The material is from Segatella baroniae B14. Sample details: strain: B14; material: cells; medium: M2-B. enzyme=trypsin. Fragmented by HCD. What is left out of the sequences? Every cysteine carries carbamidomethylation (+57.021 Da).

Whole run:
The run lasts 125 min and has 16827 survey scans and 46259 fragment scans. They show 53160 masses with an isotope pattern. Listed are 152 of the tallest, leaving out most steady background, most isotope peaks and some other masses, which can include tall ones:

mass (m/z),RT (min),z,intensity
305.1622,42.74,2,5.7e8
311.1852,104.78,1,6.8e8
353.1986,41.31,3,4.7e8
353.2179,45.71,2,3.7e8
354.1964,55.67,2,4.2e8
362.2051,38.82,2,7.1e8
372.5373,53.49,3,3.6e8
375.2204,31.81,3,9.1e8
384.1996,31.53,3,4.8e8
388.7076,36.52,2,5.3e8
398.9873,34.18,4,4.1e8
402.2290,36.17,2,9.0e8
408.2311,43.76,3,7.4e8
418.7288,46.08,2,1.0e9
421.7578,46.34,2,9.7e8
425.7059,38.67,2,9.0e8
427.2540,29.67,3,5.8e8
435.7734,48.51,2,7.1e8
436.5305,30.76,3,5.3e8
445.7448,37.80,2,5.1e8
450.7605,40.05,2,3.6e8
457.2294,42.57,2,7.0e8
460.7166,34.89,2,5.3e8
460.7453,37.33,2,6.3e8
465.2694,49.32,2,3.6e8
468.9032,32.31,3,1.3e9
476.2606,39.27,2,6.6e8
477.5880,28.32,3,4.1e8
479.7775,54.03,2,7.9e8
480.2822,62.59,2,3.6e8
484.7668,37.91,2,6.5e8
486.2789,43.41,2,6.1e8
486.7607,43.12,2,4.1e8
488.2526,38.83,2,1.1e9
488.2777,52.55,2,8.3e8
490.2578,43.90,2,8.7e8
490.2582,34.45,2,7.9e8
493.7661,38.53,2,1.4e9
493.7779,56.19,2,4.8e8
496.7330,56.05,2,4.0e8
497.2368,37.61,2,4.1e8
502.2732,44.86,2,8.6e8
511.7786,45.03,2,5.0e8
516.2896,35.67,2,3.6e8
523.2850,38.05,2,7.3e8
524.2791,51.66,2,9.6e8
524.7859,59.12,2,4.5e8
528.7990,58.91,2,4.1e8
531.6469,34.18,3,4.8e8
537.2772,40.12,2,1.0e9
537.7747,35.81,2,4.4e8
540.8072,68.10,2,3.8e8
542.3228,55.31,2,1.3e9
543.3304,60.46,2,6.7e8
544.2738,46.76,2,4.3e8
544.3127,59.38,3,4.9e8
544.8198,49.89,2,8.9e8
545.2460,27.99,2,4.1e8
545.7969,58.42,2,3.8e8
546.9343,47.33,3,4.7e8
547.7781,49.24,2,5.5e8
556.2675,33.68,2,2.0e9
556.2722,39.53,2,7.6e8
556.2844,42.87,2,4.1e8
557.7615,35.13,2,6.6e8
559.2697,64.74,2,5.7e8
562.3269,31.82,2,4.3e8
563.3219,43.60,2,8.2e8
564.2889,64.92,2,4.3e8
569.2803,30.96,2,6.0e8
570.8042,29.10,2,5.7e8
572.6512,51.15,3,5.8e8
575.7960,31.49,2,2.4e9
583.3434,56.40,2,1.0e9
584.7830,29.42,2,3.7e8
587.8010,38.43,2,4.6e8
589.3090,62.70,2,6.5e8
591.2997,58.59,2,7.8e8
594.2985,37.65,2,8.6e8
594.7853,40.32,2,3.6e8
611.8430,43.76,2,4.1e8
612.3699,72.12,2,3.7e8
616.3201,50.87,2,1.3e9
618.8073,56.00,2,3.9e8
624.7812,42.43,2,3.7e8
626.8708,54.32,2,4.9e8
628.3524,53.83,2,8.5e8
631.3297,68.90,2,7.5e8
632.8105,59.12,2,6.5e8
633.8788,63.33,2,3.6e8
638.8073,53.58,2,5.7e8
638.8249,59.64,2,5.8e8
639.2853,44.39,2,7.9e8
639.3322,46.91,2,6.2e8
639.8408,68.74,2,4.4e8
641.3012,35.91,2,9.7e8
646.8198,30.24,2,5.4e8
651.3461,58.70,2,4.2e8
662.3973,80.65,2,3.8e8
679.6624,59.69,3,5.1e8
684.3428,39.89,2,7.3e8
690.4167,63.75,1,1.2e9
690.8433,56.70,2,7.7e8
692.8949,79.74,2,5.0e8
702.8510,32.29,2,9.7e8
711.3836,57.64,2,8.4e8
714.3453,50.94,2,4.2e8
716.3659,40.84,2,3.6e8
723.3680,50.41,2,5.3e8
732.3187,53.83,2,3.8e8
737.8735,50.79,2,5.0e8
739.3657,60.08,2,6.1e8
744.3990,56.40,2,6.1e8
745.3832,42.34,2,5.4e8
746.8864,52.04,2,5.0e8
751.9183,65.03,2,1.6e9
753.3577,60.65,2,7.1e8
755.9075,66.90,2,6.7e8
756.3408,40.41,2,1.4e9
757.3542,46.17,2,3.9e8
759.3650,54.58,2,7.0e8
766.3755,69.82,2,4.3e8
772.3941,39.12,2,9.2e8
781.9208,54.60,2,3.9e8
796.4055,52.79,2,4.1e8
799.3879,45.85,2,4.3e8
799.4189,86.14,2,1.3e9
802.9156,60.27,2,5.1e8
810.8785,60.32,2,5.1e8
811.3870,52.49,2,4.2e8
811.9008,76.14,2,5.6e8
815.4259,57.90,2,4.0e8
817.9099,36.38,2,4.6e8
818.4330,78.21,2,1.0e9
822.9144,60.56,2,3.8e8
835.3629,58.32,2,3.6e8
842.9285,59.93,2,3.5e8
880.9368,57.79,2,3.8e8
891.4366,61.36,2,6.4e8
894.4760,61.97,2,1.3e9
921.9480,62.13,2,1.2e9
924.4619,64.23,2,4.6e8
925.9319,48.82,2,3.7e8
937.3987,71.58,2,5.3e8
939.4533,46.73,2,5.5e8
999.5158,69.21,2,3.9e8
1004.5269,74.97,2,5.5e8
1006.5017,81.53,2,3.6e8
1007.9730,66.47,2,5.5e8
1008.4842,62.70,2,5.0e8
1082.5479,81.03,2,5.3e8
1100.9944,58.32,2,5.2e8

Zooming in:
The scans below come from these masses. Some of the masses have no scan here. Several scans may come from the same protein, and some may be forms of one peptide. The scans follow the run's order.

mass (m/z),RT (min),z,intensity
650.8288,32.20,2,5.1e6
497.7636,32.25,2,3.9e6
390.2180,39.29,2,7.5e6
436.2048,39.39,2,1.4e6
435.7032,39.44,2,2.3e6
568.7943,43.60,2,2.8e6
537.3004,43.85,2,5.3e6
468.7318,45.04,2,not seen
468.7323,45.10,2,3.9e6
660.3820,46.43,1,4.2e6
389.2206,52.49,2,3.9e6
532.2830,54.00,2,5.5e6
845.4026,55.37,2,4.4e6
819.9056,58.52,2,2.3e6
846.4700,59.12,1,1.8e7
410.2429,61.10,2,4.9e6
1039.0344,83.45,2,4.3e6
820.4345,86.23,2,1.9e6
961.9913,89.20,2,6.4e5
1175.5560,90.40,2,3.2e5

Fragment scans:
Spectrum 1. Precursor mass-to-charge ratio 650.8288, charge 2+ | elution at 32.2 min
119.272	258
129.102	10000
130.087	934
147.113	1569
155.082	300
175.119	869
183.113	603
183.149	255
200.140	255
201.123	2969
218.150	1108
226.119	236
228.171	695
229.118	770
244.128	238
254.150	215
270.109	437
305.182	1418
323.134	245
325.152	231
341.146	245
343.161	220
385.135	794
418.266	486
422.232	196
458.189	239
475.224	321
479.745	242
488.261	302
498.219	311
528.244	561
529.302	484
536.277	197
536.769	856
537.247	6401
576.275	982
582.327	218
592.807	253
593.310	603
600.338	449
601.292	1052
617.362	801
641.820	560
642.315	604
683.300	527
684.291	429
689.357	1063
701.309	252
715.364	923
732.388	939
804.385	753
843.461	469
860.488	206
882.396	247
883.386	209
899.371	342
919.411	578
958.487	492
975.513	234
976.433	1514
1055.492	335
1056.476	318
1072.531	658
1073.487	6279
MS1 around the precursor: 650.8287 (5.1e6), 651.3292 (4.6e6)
Ions assigned: y(1) at 175.119; b(2) at 228.171; int. PGD at 270.109; int. PGDD at 385.135; y(4) at 475.224; int. PGDDL at 498.219; y(10)-H2O(2+) at 528.244; y(10)(2+) at 537.247; y(5) at 576.275; y(11)(2+) at 601.292; precursor-H2O(2+) at 641.820; precursor-NH3(2+) at 642.315; y(6) at 689.357; y(7) at 804.385; y(8) at 919.411; y(9) at 976.433; y(10) at 1073.487
Ranking:
1. VKPGDDLTNADR (0.99)

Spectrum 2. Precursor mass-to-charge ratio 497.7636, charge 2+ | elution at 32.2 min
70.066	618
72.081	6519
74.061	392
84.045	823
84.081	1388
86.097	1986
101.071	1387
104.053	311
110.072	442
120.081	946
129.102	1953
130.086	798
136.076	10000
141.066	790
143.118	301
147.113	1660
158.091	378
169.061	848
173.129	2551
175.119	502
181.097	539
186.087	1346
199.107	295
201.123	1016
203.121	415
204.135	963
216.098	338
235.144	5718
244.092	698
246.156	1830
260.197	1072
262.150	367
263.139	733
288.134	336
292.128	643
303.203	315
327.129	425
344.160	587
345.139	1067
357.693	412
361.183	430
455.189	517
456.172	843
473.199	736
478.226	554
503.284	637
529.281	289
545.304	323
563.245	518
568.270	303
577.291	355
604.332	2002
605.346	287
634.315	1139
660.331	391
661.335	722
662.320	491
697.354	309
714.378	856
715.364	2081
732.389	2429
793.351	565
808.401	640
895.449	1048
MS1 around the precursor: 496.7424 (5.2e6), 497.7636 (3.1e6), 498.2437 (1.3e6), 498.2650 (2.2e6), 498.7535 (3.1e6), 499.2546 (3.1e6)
Ions assigned: imm. V at 72.081; imm. T at 74.061; imm. E-H2O at 84.045; imm. K-NH3 at 84.081; imm. L/I at 86.097; imm. Q at 101.071; y(1)-H2O at 129.102; y(1)-NH3 at 130.086; imm. Y at 136.076; y(1) at 147.113; int. TN at 216.098; a(2) at 235.144; int. NE at 244.092; y(2) at 260.197; b(2) at 263.139; int. YQ at 292.128; int. TNE-H2O at 327.129; int. TNE at 345.139; y(6)-H2O(2+) at 357.693; int. QTNE at 473.199; y(4) at 503.284; y(5) at 604.332; y(6)-H2O at 714.378; y(6)-NH3 at 715.364; y(6) at 732.389; y(7) at 895.449
Ranking:
1. VYQTNEIK (0.99)

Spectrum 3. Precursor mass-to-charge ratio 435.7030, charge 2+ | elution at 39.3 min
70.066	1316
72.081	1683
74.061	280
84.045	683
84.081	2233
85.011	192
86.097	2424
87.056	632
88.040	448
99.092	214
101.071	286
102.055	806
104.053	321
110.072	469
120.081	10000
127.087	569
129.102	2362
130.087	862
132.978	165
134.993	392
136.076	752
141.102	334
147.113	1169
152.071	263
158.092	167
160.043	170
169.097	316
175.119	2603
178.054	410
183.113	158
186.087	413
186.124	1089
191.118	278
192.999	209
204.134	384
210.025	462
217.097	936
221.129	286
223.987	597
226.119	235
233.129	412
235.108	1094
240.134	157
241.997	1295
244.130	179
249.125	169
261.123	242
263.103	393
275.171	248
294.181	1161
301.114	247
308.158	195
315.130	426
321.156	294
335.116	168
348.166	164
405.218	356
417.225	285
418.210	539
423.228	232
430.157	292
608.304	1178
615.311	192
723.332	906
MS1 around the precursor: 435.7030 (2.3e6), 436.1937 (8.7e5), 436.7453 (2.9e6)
Ions assigned: imm. E-H2O at 84.045; imm. K-NH3 at 84.081; imm. D at 88.040; imm. Q at 101.071; imm. E at 102.055; imm. F at 120.081; y(1)-H2O at 129.102; y(1)-NH3 at 130.087; y(1) at 147.113; a(2) at 235.108; b(2) at 263.103; y(2) at 294.181; int. DGQ at 301.114; int. GQE at 315.130; y(3)-H2O at 405.218; y(3) at 423.228; int. DGQE at 430.157; y(5) at 608.304; y(6) at 723.332
Ranking:
1. FDGQEFK (0.98)

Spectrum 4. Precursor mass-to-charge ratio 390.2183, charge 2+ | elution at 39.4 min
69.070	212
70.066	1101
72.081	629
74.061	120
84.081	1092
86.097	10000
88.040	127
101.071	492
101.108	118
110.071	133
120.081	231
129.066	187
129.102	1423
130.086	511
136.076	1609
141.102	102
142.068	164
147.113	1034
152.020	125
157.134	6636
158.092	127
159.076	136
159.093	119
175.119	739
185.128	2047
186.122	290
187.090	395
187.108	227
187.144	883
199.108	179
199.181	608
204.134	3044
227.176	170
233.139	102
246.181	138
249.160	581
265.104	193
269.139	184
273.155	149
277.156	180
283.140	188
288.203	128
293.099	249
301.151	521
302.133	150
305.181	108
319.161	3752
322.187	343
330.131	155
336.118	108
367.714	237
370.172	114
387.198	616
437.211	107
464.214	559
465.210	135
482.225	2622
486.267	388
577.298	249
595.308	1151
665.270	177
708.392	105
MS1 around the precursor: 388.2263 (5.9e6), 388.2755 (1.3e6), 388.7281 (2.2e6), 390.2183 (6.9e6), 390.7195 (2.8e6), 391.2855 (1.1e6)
Ions assigned: imm. V at 72.081; imm. K-NH3 at 84.081; imm. D at 88.040; imm. K at 101.108; y(1)-H2O at 129.102; y(1)-NH3 at 130.086; imm. Y at 136.076; y(1) at 147.113; y(2)-H2O at 186.122; y(2)-NH3 at 187.108; y(2) at 204.134; y(3)-H2O at 301.151; y(3)-NH3 at 302.133; y(3) at 319.161; int. YDG at 336.118; y(4)-H2O at 464.214; y(4) at 482.225
Ranking:
1. VVVYDGK (0.70)

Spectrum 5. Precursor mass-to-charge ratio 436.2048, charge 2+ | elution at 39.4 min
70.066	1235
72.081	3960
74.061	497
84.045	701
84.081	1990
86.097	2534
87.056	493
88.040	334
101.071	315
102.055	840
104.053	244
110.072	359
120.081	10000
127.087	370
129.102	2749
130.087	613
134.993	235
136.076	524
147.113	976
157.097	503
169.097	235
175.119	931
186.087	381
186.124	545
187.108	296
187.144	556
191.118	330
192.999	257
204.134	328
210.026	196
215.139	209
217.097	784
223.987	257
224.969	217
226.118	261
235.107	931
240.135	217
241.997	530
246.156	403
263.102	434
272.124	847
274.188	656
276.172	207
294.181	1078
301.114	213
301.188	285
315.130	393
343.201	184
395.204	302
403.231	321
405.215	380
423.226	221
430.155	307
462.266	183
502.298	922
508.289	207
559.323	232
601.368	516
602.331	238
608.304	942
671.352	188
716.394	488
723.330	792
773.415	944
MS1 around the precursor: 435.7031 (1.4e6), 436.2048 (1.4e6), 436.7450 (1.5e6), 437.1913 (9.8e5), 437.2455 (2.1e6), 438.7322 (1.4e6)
Ions assigned: imm. E-H2O at 84.045; imm. K-NH3 at 84.081; imm. D at 88.040; imm. Q at 101.071; imm. E at 102.055; imm. F at 120.081; y(1)-H2O at 129.102; y(1)-NH3 at 130.087; y(1) at 147.113; a(2) at 235.107; b(2) at 263.102; y(2)-H2O at 276.172; y(2) at 294.181; int. DGQ at 301.114; int. GQE at 315.130; y(3)-H2O at 405.215; y(3) at 423.226; int. DGQE at 430.155; y(5) at 608.304; y(6) at 723.330
Ranking:
1. FDGQEFK selected as M+1 (0.75)

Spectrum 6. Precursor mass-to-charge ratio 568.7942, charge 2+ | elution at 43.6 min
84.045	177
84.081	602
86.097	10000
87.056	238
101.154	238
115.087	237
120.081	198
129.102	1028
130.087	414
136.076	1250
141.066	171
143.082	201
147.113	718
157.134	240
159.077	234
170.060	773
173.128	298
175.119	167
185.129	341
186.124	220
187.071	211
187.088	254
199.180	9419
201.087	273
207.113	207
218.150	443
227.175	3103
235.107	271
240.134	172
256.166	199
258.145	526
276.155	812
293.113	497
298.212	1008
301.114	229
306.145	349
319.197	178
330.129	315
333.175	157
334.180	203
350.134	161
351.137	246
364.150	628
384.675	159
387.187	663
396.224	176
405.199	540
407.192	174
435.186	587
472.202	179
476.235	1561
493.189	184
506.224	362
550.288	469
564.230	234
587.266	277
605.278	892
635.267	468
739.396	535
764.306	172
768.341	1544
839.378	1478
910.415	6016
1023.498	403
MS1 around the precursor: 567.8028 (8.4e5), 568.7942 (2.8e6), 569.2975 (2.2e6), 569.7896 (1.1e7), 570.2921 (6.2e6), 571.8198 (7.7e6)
Ions assigned: imm. E-H2O at 84.045; imm. K-NH3 at 84.081; imm. L/I at 86.097; int. AA-CO at 115.087; y(1)-H2O at 129.102; y(1)-NH3 at 130.087; imm. Y at 136.076; int. AA at 143.082; y(1) at 147.113; int. IA-CO at 157.134; int. IA at 185.129; a(2) at 199.180; int. EA at 201.087; int. AY-CO at 207.113; b(2) at 227.175; int. AY at 235.107; int. IAA at 256.166; y(2)-H2O at 258.145; y(2) at 276.155; int. YE at 293.113; b(3) at 298.212; int. AAY at 306.145; int. EAE at 330.129; int. AYE at 364.150; y(6)(2+) at 384.675; y(3)-H2O at 387.187; y(3) at 405.199; int. AAYE at 435.186; y(4) at 476.235; y(5)-H2O at 587.266; y(5) at 605.278; y(6) at 768.341; y(7) at 839.378; y(8) at 910.415; y(9) at 1023.498
Ranking:
1. LIAAYEAEEK (0.99)

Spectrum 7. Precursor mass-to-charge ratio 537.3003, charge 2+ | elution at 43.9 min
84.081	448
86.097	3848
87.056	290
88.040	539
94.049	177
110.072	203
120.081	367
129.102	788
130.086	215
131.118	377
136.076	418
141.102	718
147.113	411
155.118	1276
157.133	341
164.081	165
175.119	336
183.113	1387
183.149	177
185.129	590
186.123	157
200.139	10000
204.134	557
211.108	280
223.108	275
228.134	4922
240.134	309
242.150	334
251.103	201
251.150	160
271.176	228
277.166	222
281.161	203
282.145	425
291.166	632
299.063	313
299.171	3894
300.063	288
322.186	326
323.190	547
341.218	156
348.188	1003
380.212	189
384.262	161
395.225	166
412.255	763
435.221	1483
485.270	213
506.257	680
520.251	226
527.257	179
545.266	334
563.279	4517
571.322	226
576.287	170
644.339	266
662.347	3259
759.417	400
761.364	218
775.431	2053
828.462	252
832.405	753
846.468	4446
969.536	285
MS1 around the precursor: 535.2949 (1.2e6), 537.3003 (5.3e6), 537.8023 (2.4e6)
Ions assigned: imm. K-NH3 at 84.081; imm. L/I at 86.097; a(1) at 87.056; y(1)-H2O at 129.102; y(1)-NH3 at 130.086; y(1) at 147.113; int. IA-CO at 157.133; int. IA at 185.129; y(2)-H2O at 186.123; a(2) at 200.139; y(2) at 204.134; b(2)-NH3 at 211.108; b(2) at 228.134; a(3) at 271.176; b(3)-H2O at 281.161; y(7)(2+) at 282.145; y(3) at 291.166; b(3) at 299.171; int. ALVG at 341.218; y(4) at 348.188; a(4) at 384.262; b(4)-NH3 at 395.225; b(4) at 412.255; y(5) at 435.221; y(6) at 506.257; y(7)-H2O at 545.266; y(7) at 563.279; y(8)-H2O at 644.339; y(8) at 662.347; y(9) at 775.431; y(10)-H2O at 828.462; y(10) at 846.468
Ranking:
1. NIALVGASGSGK (0.99)

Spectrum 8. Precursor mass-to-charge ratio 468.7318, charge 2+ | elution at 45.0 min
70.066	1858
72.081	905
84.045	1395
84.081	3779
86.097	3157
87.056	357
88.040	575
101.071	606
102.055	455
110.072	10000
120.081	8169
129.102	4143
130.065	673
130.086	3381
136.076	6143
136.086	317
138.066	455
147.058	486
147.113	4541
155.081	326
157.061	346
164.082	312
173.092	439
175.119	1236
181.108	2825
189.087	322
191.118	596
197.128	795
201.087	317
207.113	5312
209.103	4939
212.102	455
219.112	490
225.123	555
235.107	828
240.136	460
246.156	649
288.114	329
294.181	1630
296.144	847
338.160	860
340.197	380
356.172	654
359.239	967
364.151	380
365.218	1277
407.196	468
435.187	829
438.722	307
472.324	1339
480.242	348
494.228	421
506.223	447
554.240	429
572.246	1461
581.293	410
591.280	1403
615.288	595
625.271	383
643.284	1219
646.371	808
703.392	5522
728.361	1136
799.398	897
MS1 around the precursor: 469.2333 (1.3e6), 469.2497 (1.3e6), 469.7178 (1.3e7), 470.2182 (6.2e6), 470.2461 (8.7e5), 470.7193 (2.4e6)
Ions assigned: imm. K-NH3 at 84.081; imm. D at 88.040; imm. H at 110.072; imm. F at 120.081; y(1)-H2O at 129.102; y(1)-NH3 at 130.086; y(1) at 147.113; a(2) at 181.108; int. AF-CO at 191.118; b(2) at 209.103; int. AF at 219.112; y(2) at 294.181; b(3)-H2O at 338.160; b(3) at 356.172; int. FTD at 364.151; y(3) at 365.218; int. AFTD at 435.187; y(4) at 480.242; b(5)-H2O at 554.240; b(5) at 572.246; y(5) at 581.293; a(6) at 615.288; b(6)-H2O at 625.271; b(6) at 643.284; y(6) at 728.361; y(7) at 799.398
Ranking:
1. HAFTDAFK (0.99)

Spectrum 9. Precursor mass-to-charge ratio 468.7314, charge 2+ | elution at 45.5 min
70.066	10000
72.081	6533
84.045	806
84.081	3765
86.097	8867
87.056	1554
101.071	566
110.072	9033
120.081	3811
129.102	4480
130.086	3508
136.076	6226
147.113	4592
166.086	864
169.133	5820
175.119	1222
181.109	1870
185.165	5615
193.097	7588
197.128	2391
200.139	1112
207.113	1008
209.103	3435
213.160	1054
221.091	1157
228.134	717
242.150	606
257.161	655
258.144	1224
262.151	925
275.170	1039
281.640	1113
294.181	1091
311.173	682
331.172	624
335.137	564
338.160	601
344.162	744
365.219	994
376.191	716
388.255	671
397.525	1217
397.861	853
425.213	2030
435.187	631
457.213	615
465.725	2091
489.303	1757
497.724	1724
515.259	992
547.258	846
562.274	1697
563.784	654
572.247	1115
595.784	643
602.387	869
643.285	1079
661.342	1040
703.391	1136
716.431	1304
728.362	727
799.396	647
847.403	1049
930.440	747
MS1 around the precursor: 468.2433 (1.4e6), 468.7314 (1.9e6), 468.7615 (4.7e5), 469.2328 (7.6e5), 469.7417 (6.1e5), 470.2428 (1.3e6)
Same precursor as scan 8 and at about the same time. Recurring here: that scan's b(2), b(5), b(6), y(1), y(2), y(3), y(6) and y(7).
Ions assigned: imm. K-NH3 at 84.081; imm. H at 110.072; imm. F at 120.081; y(1)-H2O at 129.102; y(1)-NH3 at 130.086; y(1) at 147.113; a(2) at 181.109; b(2) at 209.103; y(2) at 294.181; b(3)-H2O at 338.160; y(3) at 365.219; int. AFTD at 435.187; b(4) at 457.213; b(5) at 572.247; b(6) at 643.285; y(6) at 728.362; y(7) at 799.396
Ranking:
1. HAFTDAFK (0.99)

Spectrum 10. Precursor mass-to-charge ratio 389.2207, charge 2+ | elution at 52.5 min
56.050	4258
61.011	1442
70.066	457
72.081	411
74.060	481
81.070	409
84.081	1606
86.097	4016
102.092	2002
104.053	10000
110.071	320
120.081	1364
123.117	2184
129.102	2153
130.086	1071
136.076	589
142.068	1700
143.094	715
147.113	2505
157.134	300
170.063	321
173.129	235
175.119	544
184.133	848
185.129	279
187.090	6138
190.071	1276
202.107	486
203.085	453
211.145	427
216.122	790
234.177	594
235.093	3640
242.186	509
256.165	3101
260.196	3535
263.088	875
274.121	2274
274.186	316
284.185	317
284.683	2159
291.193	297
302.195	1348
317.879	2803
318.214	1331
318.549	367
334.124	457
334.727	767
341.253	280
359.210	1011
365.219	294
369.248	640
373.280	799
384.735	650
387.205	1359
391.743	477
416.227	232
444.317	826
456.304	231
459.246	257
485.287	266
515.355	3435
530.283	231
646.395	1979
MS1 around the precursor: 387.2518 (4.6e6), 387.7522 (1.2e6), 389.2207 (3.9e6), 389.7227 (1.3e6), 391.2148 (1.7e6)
Ions assigned: imm. K-NH3 at 84.081; imm. L/I at 86.097; imm. M at 104.053; y(1)-H2O at 129.102; y(1)-NH3 at 130.086; y(1) at 147.113; a(2) at 235.093; y(2)-H2O at 242.186; int. AAI at 256.165; y(2) at 260.196; b(2) at 263.088; int. MAA at 274.121; b(3) at 334.124; int. AAIL at 369.248; y(3) at 373.280; int. MAAI at 387.205; y(4) at 444.317; y(5) at 515.355; y(6) at 646.395
Ranking:
1. MMAAILK (0.99)

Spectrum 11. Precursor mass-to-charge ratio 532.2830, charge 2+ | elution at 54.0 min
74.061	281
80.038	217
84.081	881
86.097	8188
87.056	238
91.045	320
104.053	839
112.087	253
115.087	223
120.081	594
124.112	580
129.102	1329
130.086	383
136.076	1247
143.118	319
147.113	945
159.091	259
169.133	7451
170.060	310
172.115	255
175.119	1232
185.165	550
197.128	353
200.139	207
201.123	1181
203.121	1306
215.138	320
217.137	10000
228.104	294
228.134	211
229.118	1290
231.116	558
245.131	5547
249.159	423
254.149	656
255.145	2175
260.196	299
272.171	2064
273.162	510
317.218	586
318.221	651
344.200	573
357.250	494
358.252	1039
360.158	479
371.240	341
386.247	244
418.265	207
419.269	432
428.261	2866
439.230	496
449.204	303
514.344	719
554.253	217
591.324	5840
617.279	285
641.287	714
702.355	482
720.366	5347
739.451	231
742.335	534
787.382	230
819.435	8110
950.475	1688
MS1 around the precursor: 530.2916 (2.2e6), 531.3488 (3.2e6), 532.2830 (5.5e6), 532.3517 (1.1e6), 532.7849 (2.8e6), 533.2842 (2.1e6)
Ions assigned: imm. L/I at 86.097; imm. M at 104.053; imm. R-NH3 at 112.087; imm. Y at 136.076; int. VP-CO at 169.133; y(1) at 175.119; int. VP at 197.128; int. VE-CO at 201.123; int. MV-CO at 203.121; a(2) at 217.137; int. VE at 229.118; int. MV at 231.116; b(2) at 245.131; int. GVP at 254.149; y(2)-NH3 at 255.145; y(2) at 272.171; b(3) at 344.200; int. MVE at 360.158; y(3) at 371.240; y(4) at 428.261; int. VEYG at 449.204; y(5) at 591.324; y(6)-H2O at 702.355; y(6) at 720.366; y(7) at 819.435; y(8) at 950.475
Ranking:
1. IMVEYGVPR (0.99)

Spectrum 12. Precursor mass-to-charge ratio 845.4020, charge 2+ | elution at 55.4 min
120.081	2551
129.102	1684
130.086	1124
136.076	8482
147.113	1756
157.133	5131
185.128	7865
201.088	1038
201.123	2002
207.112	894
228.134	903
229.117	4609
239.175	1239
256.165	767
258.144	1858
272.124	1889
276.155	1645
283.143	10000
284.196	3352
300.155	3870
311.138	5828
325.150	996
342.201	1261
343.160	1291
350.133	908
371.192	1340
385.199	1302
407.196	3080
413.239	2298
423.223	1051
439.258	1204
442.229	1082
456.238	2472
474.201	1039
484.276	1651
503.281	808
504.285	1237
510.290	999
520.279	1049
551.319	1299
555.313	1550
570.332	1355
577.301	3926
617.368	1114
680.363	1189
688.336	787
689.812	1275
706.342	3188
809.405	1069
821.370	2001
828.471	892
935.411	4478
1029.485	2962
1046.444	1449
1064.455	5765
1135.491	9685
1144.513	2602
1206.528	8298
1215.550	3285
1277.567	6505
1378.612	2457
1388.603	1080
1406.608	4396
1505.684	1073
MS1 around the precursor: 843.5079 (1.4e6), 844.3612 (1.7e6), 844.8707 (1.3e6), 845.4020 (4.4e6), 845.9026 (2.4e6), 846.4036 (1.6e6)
Ions assigned: y(1)-H2O at 129.102; y(1)-NH3 at 130.086; y(1) at 147.113; a(2) at 157.133; b(2) at 185.128; int. EA at 201.088; int. VE-CO at 201.123; int. VE at 229.117; y(2)-H2O at 258.144; int. EAA at 272.124; y(2) at 276.155; b(3) at 284.196; int. VEA at 300.155; int. LVE at 342.201; int. EAAA at 343.160; int. VEAA at 371.192; y(3) at 407.196; b(4) at 413.239; b(5) at 484.276; y(4) at 520.279; b(6) at 555.313; y(5) at 577.301; y(6)-H2O at 688.336; y(6) at 706.342; y(7) at 821.370; y(8) at 935.411; y(9)-H2O at 1046.444; y(9) at 1064.455; y(10) at 1135.491; y(11) at 1206.528; y(12) at 1277.567; y(13)-H2O at 1388.603; y(13) at 1406.608; y(14) at 1505.684
Ranking:
1. ALVEAAAENDEGLMEK (0.99)

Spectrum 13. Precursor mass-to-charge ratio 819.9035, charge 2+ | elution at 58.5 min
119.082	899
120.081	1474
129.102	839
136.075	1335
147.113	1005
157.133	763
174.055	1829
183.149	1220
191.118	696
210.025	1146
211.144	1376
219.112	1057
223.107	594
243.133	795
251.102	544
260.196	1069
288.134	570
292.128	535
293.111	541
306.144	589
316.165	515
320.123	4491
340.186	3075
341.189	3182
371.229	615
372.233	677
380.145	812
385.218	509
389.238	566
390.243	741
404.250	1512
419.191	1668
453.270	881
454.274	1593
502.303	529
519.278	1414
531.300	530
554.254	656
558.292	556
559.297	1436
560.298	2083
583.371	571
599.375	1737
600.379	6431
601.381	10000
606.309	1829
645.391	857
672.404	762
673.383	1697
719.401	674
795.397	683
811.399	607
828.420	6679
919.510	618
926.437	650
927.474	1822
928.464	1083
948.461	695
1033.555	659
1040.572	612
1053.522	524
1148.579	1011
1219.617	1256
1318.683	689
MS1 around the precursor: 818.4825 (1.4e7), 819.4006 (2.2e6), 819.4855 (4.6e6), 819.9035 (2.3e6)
Ions assigned: imm. F at 120.081; y(1)-H2O at 129.102; imm. Y at 136.075; y(1) at 147.113; a(2) at 191.118; b(2) at 219.112; b(3)-H2O at 288.134; b(3) at 306.144; y(3)-H2O at 385.218; y(7)-NH3 at 811.399; y(7) at 828.420; y(9) at 1040.572
Ranking:
1. FASYELVPNDVQQK selected as M+1 (0.90)

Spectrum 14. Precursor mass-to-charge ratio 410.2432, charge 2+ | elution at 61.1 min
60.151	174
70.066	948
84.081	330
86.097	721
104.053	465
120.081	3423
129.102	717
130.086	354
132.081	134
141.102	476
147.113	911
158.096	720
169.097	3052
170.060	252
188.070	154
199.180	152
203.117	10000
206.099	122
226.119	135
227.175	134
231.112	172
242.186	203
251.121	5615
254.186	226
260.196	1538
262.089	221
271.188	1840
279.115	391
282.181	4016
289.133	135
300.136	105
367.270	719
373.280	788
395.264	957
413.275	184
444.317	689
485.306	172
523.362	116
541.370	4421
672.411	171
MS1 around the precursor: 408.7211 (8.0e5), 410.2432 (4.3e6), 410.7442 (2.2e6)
Ions assigned: imm. P at 70.066; imm. K-NH3 at 84.081; imm. L/I at 86.097; imm. M at 104.053; imm. F at 120.081; y(1)-H2O at 129.102; y(1)-NH3 at 130.086; int. PA-CO at 141.102; y(1) at 147.113; int. PA at 169.097; int. IL-CO at 199.180; int. IL at 227.175; y(2)-H2O at 242.186; a(2) at 251.121; y(2) at 260.196; y(5)(2+) at 271.188; b(2) at 279.115; int. PAI at 282.181; int. MPA at 300.136; y(3) at 373.280; int. PAIL at 395.264; y(4) at 444.317; y(5) at 541.370; y(6) at 672.411
Ranking:
1. FMPAILK (0.99)

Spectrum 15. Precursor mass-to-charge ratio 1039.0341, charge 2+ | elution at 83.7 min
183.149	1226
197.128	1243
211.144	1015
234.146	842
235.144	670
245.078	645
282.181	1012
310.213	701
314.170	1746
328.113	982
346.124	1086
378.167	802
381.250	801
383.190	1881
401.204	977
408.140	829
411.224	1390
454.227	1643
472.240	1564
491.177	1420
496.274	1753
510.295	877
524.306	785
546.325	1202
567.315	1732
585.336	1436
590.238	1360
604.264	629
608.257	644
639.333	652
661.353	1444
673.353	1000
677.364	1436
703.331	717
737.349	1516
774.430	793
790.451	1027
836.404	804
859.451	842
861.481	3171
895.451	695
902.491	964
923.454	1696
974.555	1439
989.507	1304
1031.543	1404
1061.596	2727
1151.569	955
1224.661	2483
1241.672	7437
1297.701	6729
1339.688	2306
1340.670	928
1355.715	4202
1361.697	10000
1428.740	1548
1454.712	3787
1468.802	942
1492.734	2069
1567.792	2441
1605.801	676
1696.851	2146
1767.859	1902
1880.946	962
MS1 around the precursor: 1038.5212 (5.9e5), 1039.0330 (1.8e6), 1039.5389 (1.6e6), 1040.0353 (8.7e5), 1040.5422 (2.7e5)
Ions assigned: b(2) at 197.128; int. PLA at 282.181; b(3) at 310.213; int. LAE at 314.170; b(4) at 381.250; int. PLAE at 411.224; b(5) at 510.295; int. PLAEL at 524.306; int. PLAELD at 639.333; y(13)-H2O(2+) at 661.353; y(7) at 677.364; y(8) at 790.451; y(9) at 861.481; y(10) at 974.555; y(19)(2+) at 989.507; y(11) at 1061.596; y(12) at 1224.661; y(13) at 1339.688; y(14) at 1454.712; y(15) at 1567.792; y(16) at 1696.851; y(17) at 1767.859; y(18) at 1880.946
Ranking:
1. VPLAELDDYSIALSSITGGR (0.90)

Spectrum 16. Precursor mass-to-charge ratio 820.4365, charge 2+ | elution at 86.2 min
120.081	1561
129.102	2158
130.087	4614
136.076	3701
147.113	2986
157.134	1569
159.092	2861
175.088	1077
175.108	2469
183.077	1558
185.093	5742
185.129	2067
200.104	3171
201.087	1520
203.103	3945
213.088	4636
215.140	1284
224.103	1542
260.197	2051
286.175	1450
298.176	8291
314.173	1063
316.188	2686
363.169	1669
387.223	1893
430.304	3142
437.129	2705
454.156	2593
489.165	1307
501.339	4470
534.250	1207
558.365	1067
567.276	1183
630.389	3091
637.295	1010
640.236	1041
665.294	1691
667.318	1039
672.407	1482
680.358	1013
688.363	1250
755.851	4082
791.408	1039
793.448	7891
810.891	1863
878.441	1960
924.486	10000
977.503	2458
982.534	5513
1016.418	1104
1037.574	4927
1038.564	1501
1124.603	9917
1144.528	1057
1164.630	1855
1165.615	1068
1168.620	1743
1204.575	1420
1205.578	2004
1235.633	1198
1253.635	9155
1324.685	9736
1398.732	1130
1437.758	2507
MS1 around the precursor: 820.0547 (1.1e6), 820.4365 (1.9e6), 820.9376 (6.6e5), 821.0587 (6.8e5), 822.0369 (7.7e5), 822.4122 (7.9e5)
Ions assigned: y(1)-H2O at 129.102; y(1)-NH3 at 130.087; imm. Y at 136.076; y(1) at 147.113; int. LA-CO at 157.134; a(2) at 175.108; int. AE-H2O at 183.077; b(2)-H2O at 185.093; int. LA at 185.129; int. AE at 201.087; b(2) at 203.103; int. TL at 215.140; y(2) at 260.197; int. TLA at 286.175; b(3)-H2O at 298.176; int. LAE at 314.173; b(3) at 316.188; b(4) at 387.223; y(4) at 430.304; y(5) at 501.339; y(6) at 630.389; y(7) at 793.448; y(8) at 924.486; y(9) at 1037.574; y(10) at 1124.603; y(11)-H2O at 1235.633; y(11) at 1253.635; y(12) at 1324.685; y(13) at 1437.758
Ranking:
1. TTLAESLMYEAGLIK (0.99)

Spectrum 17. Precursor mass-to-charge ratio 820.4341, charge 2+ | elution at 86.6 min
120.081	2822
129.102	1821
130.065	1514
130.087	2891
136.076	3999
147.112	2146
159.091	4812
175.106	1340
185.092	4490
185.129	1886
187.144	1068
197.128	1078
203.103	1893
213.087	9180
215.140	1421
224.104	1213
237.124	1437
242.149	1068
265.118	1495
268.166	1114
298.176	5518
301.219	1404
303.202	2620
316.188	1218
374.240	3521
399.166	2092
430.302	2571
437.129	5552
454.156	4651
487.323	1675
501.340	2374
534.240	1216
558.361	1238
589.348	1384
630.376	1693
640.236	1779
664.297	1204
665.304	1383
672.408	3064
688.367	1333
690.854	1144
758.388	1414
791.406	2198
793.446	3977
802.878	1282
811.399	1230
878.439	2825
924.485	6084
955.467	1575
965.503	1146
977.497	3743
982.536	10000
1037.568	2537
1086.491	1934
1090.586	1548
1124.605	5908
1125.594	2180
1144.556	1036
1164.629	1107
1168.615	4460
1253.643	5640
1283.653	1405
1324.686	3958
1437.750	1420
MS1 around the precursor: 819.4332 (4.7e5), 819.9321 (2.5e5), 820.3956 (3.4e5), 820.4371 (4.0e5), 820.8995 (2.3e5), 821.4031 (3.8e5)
Same precursor as scan 16 and at about the same time. The peaks in common include scan 16's y(6), y(7), y(8), y(9), y(10), y(11), y(12) and y(13).
Ions assigned: y(1)-H2O at 129.102; y(1)-NH3 at 130.087; imm. Y at 136.076; y(1) at 147.112; a(2) at 175.106; b(2)-H2O at 185.092; b(2) at 203.103; int. AGL at 242.149; b(3)-H2O at 298.176; b(3) at 316.188; y(4) at 430.302; y(5) at 501.340; y(6) at 630.376; y(7) at 793.446; y(8) at 924.485; y(9) at 1037.568; y(10) at 1124.605; y(11) at 1253.643; y(12) at 1324.686; y(13) at 1437.750
Ranking:
1. TTLAESLMYEAGLIK (0.99)

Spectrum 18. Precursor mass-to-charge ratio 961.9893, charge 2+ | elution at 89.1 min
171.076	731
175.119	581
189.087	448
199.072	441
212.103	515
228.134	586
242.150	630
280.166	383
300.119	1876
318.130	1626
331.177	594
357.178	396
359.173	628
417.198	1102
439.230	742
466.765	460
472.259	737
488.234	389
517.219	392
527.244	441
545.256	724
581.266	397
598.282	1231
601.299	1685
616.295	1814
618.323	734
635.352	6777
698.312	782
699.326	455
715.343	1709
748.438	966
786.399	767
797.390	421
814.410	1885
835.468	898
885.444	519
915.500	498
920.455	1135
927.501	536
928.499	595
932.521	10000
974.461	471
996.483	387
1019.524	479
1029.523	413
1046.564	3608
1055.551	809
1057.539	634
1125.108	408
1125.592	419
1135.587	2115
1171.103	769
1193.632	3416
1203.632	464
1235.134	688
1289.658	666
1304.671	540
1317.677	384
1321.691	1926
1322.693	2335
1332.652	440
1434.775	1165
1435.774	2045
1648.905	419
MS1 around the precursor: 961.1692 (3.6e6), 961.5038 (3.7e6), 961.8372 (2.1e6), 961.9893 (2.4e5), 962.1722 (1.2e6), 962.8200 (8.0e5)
Ions assigned: y(8) at 920.455; y(9) at 1019.524; y(12) at 1289.658
Ranking:
1. LMEFLGNVVPFVSDMPK (0.55)
2. YRASSNSVEVPHTRYR selected as M+1 (0.15)
The evidence is split between these peptides.

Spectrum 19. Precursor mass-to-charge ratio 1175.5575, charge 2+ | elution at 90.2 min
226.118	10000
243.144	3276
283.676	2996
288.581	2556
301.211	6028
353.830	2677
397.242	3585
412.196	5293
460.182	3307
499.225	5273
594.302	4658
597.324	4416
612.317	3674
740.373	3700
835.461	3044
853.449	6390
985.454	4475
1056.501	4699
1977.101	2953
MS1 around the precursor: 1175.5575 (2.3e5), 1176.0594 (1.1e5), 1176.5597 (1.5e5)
Ions assigned: none
Ranking: not identified

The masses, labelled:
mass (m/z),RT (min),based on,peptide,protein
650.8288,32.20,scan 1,VKPGDDLTNADR,fus
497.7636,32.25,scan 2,VYQTNEIK,fus
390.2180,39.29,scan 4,VVVYDGK (uncertain),"fus, if the peptide is right"
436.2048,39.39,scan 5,FDGQEFK selected as M+1 (uncertain),"fus, if the peptide is right"
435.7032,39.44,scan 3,FDGQEFK,fus
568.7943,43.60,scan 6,LIAAYEAEEK,fus
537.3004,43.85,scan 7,NIALVGASGSGK,fus
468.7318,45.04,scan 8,HAFTDAFK,fus
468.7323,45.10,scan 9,HAFTDAFK,fus
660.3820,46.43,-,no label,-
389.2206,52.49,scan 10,MMAAILK,fus
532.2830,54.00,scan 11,IMVEYGVPR,fus
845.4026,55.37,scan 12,ALVEAAAENDEGLMEK,fus
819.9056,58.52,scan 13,FASYELVPNDVQQK selected as M+1,fus
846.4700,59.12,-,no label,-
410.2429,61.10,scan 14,FMPAILK,fus
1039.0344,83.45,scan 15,VPLAELDDYSIALSSITGGR,fus
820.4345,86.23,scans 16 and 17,TTLAESLMYEAGLIK,fus
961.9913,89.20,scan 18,LMEFLGNVVPFVSDMPK (uncertain),"fus, if the peptide is right"
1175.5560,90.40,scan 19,no label,-

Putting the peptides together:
- Scans 1, 2, 3, 6, 7, 8, 9, 10, 11, 12, 13, 14, 15, 16 and 17: 13 peptides of Elongation factor G (fus, D8DYN8, Segatella baroniae). These scans cover residues 3-37, 211-226, 327-338, 415-421, 463-471, 520-526, 558-564, 608-615, 667-686 and 693-716 of its 719 residues. Scans 4, 5 and 18 may belong here too.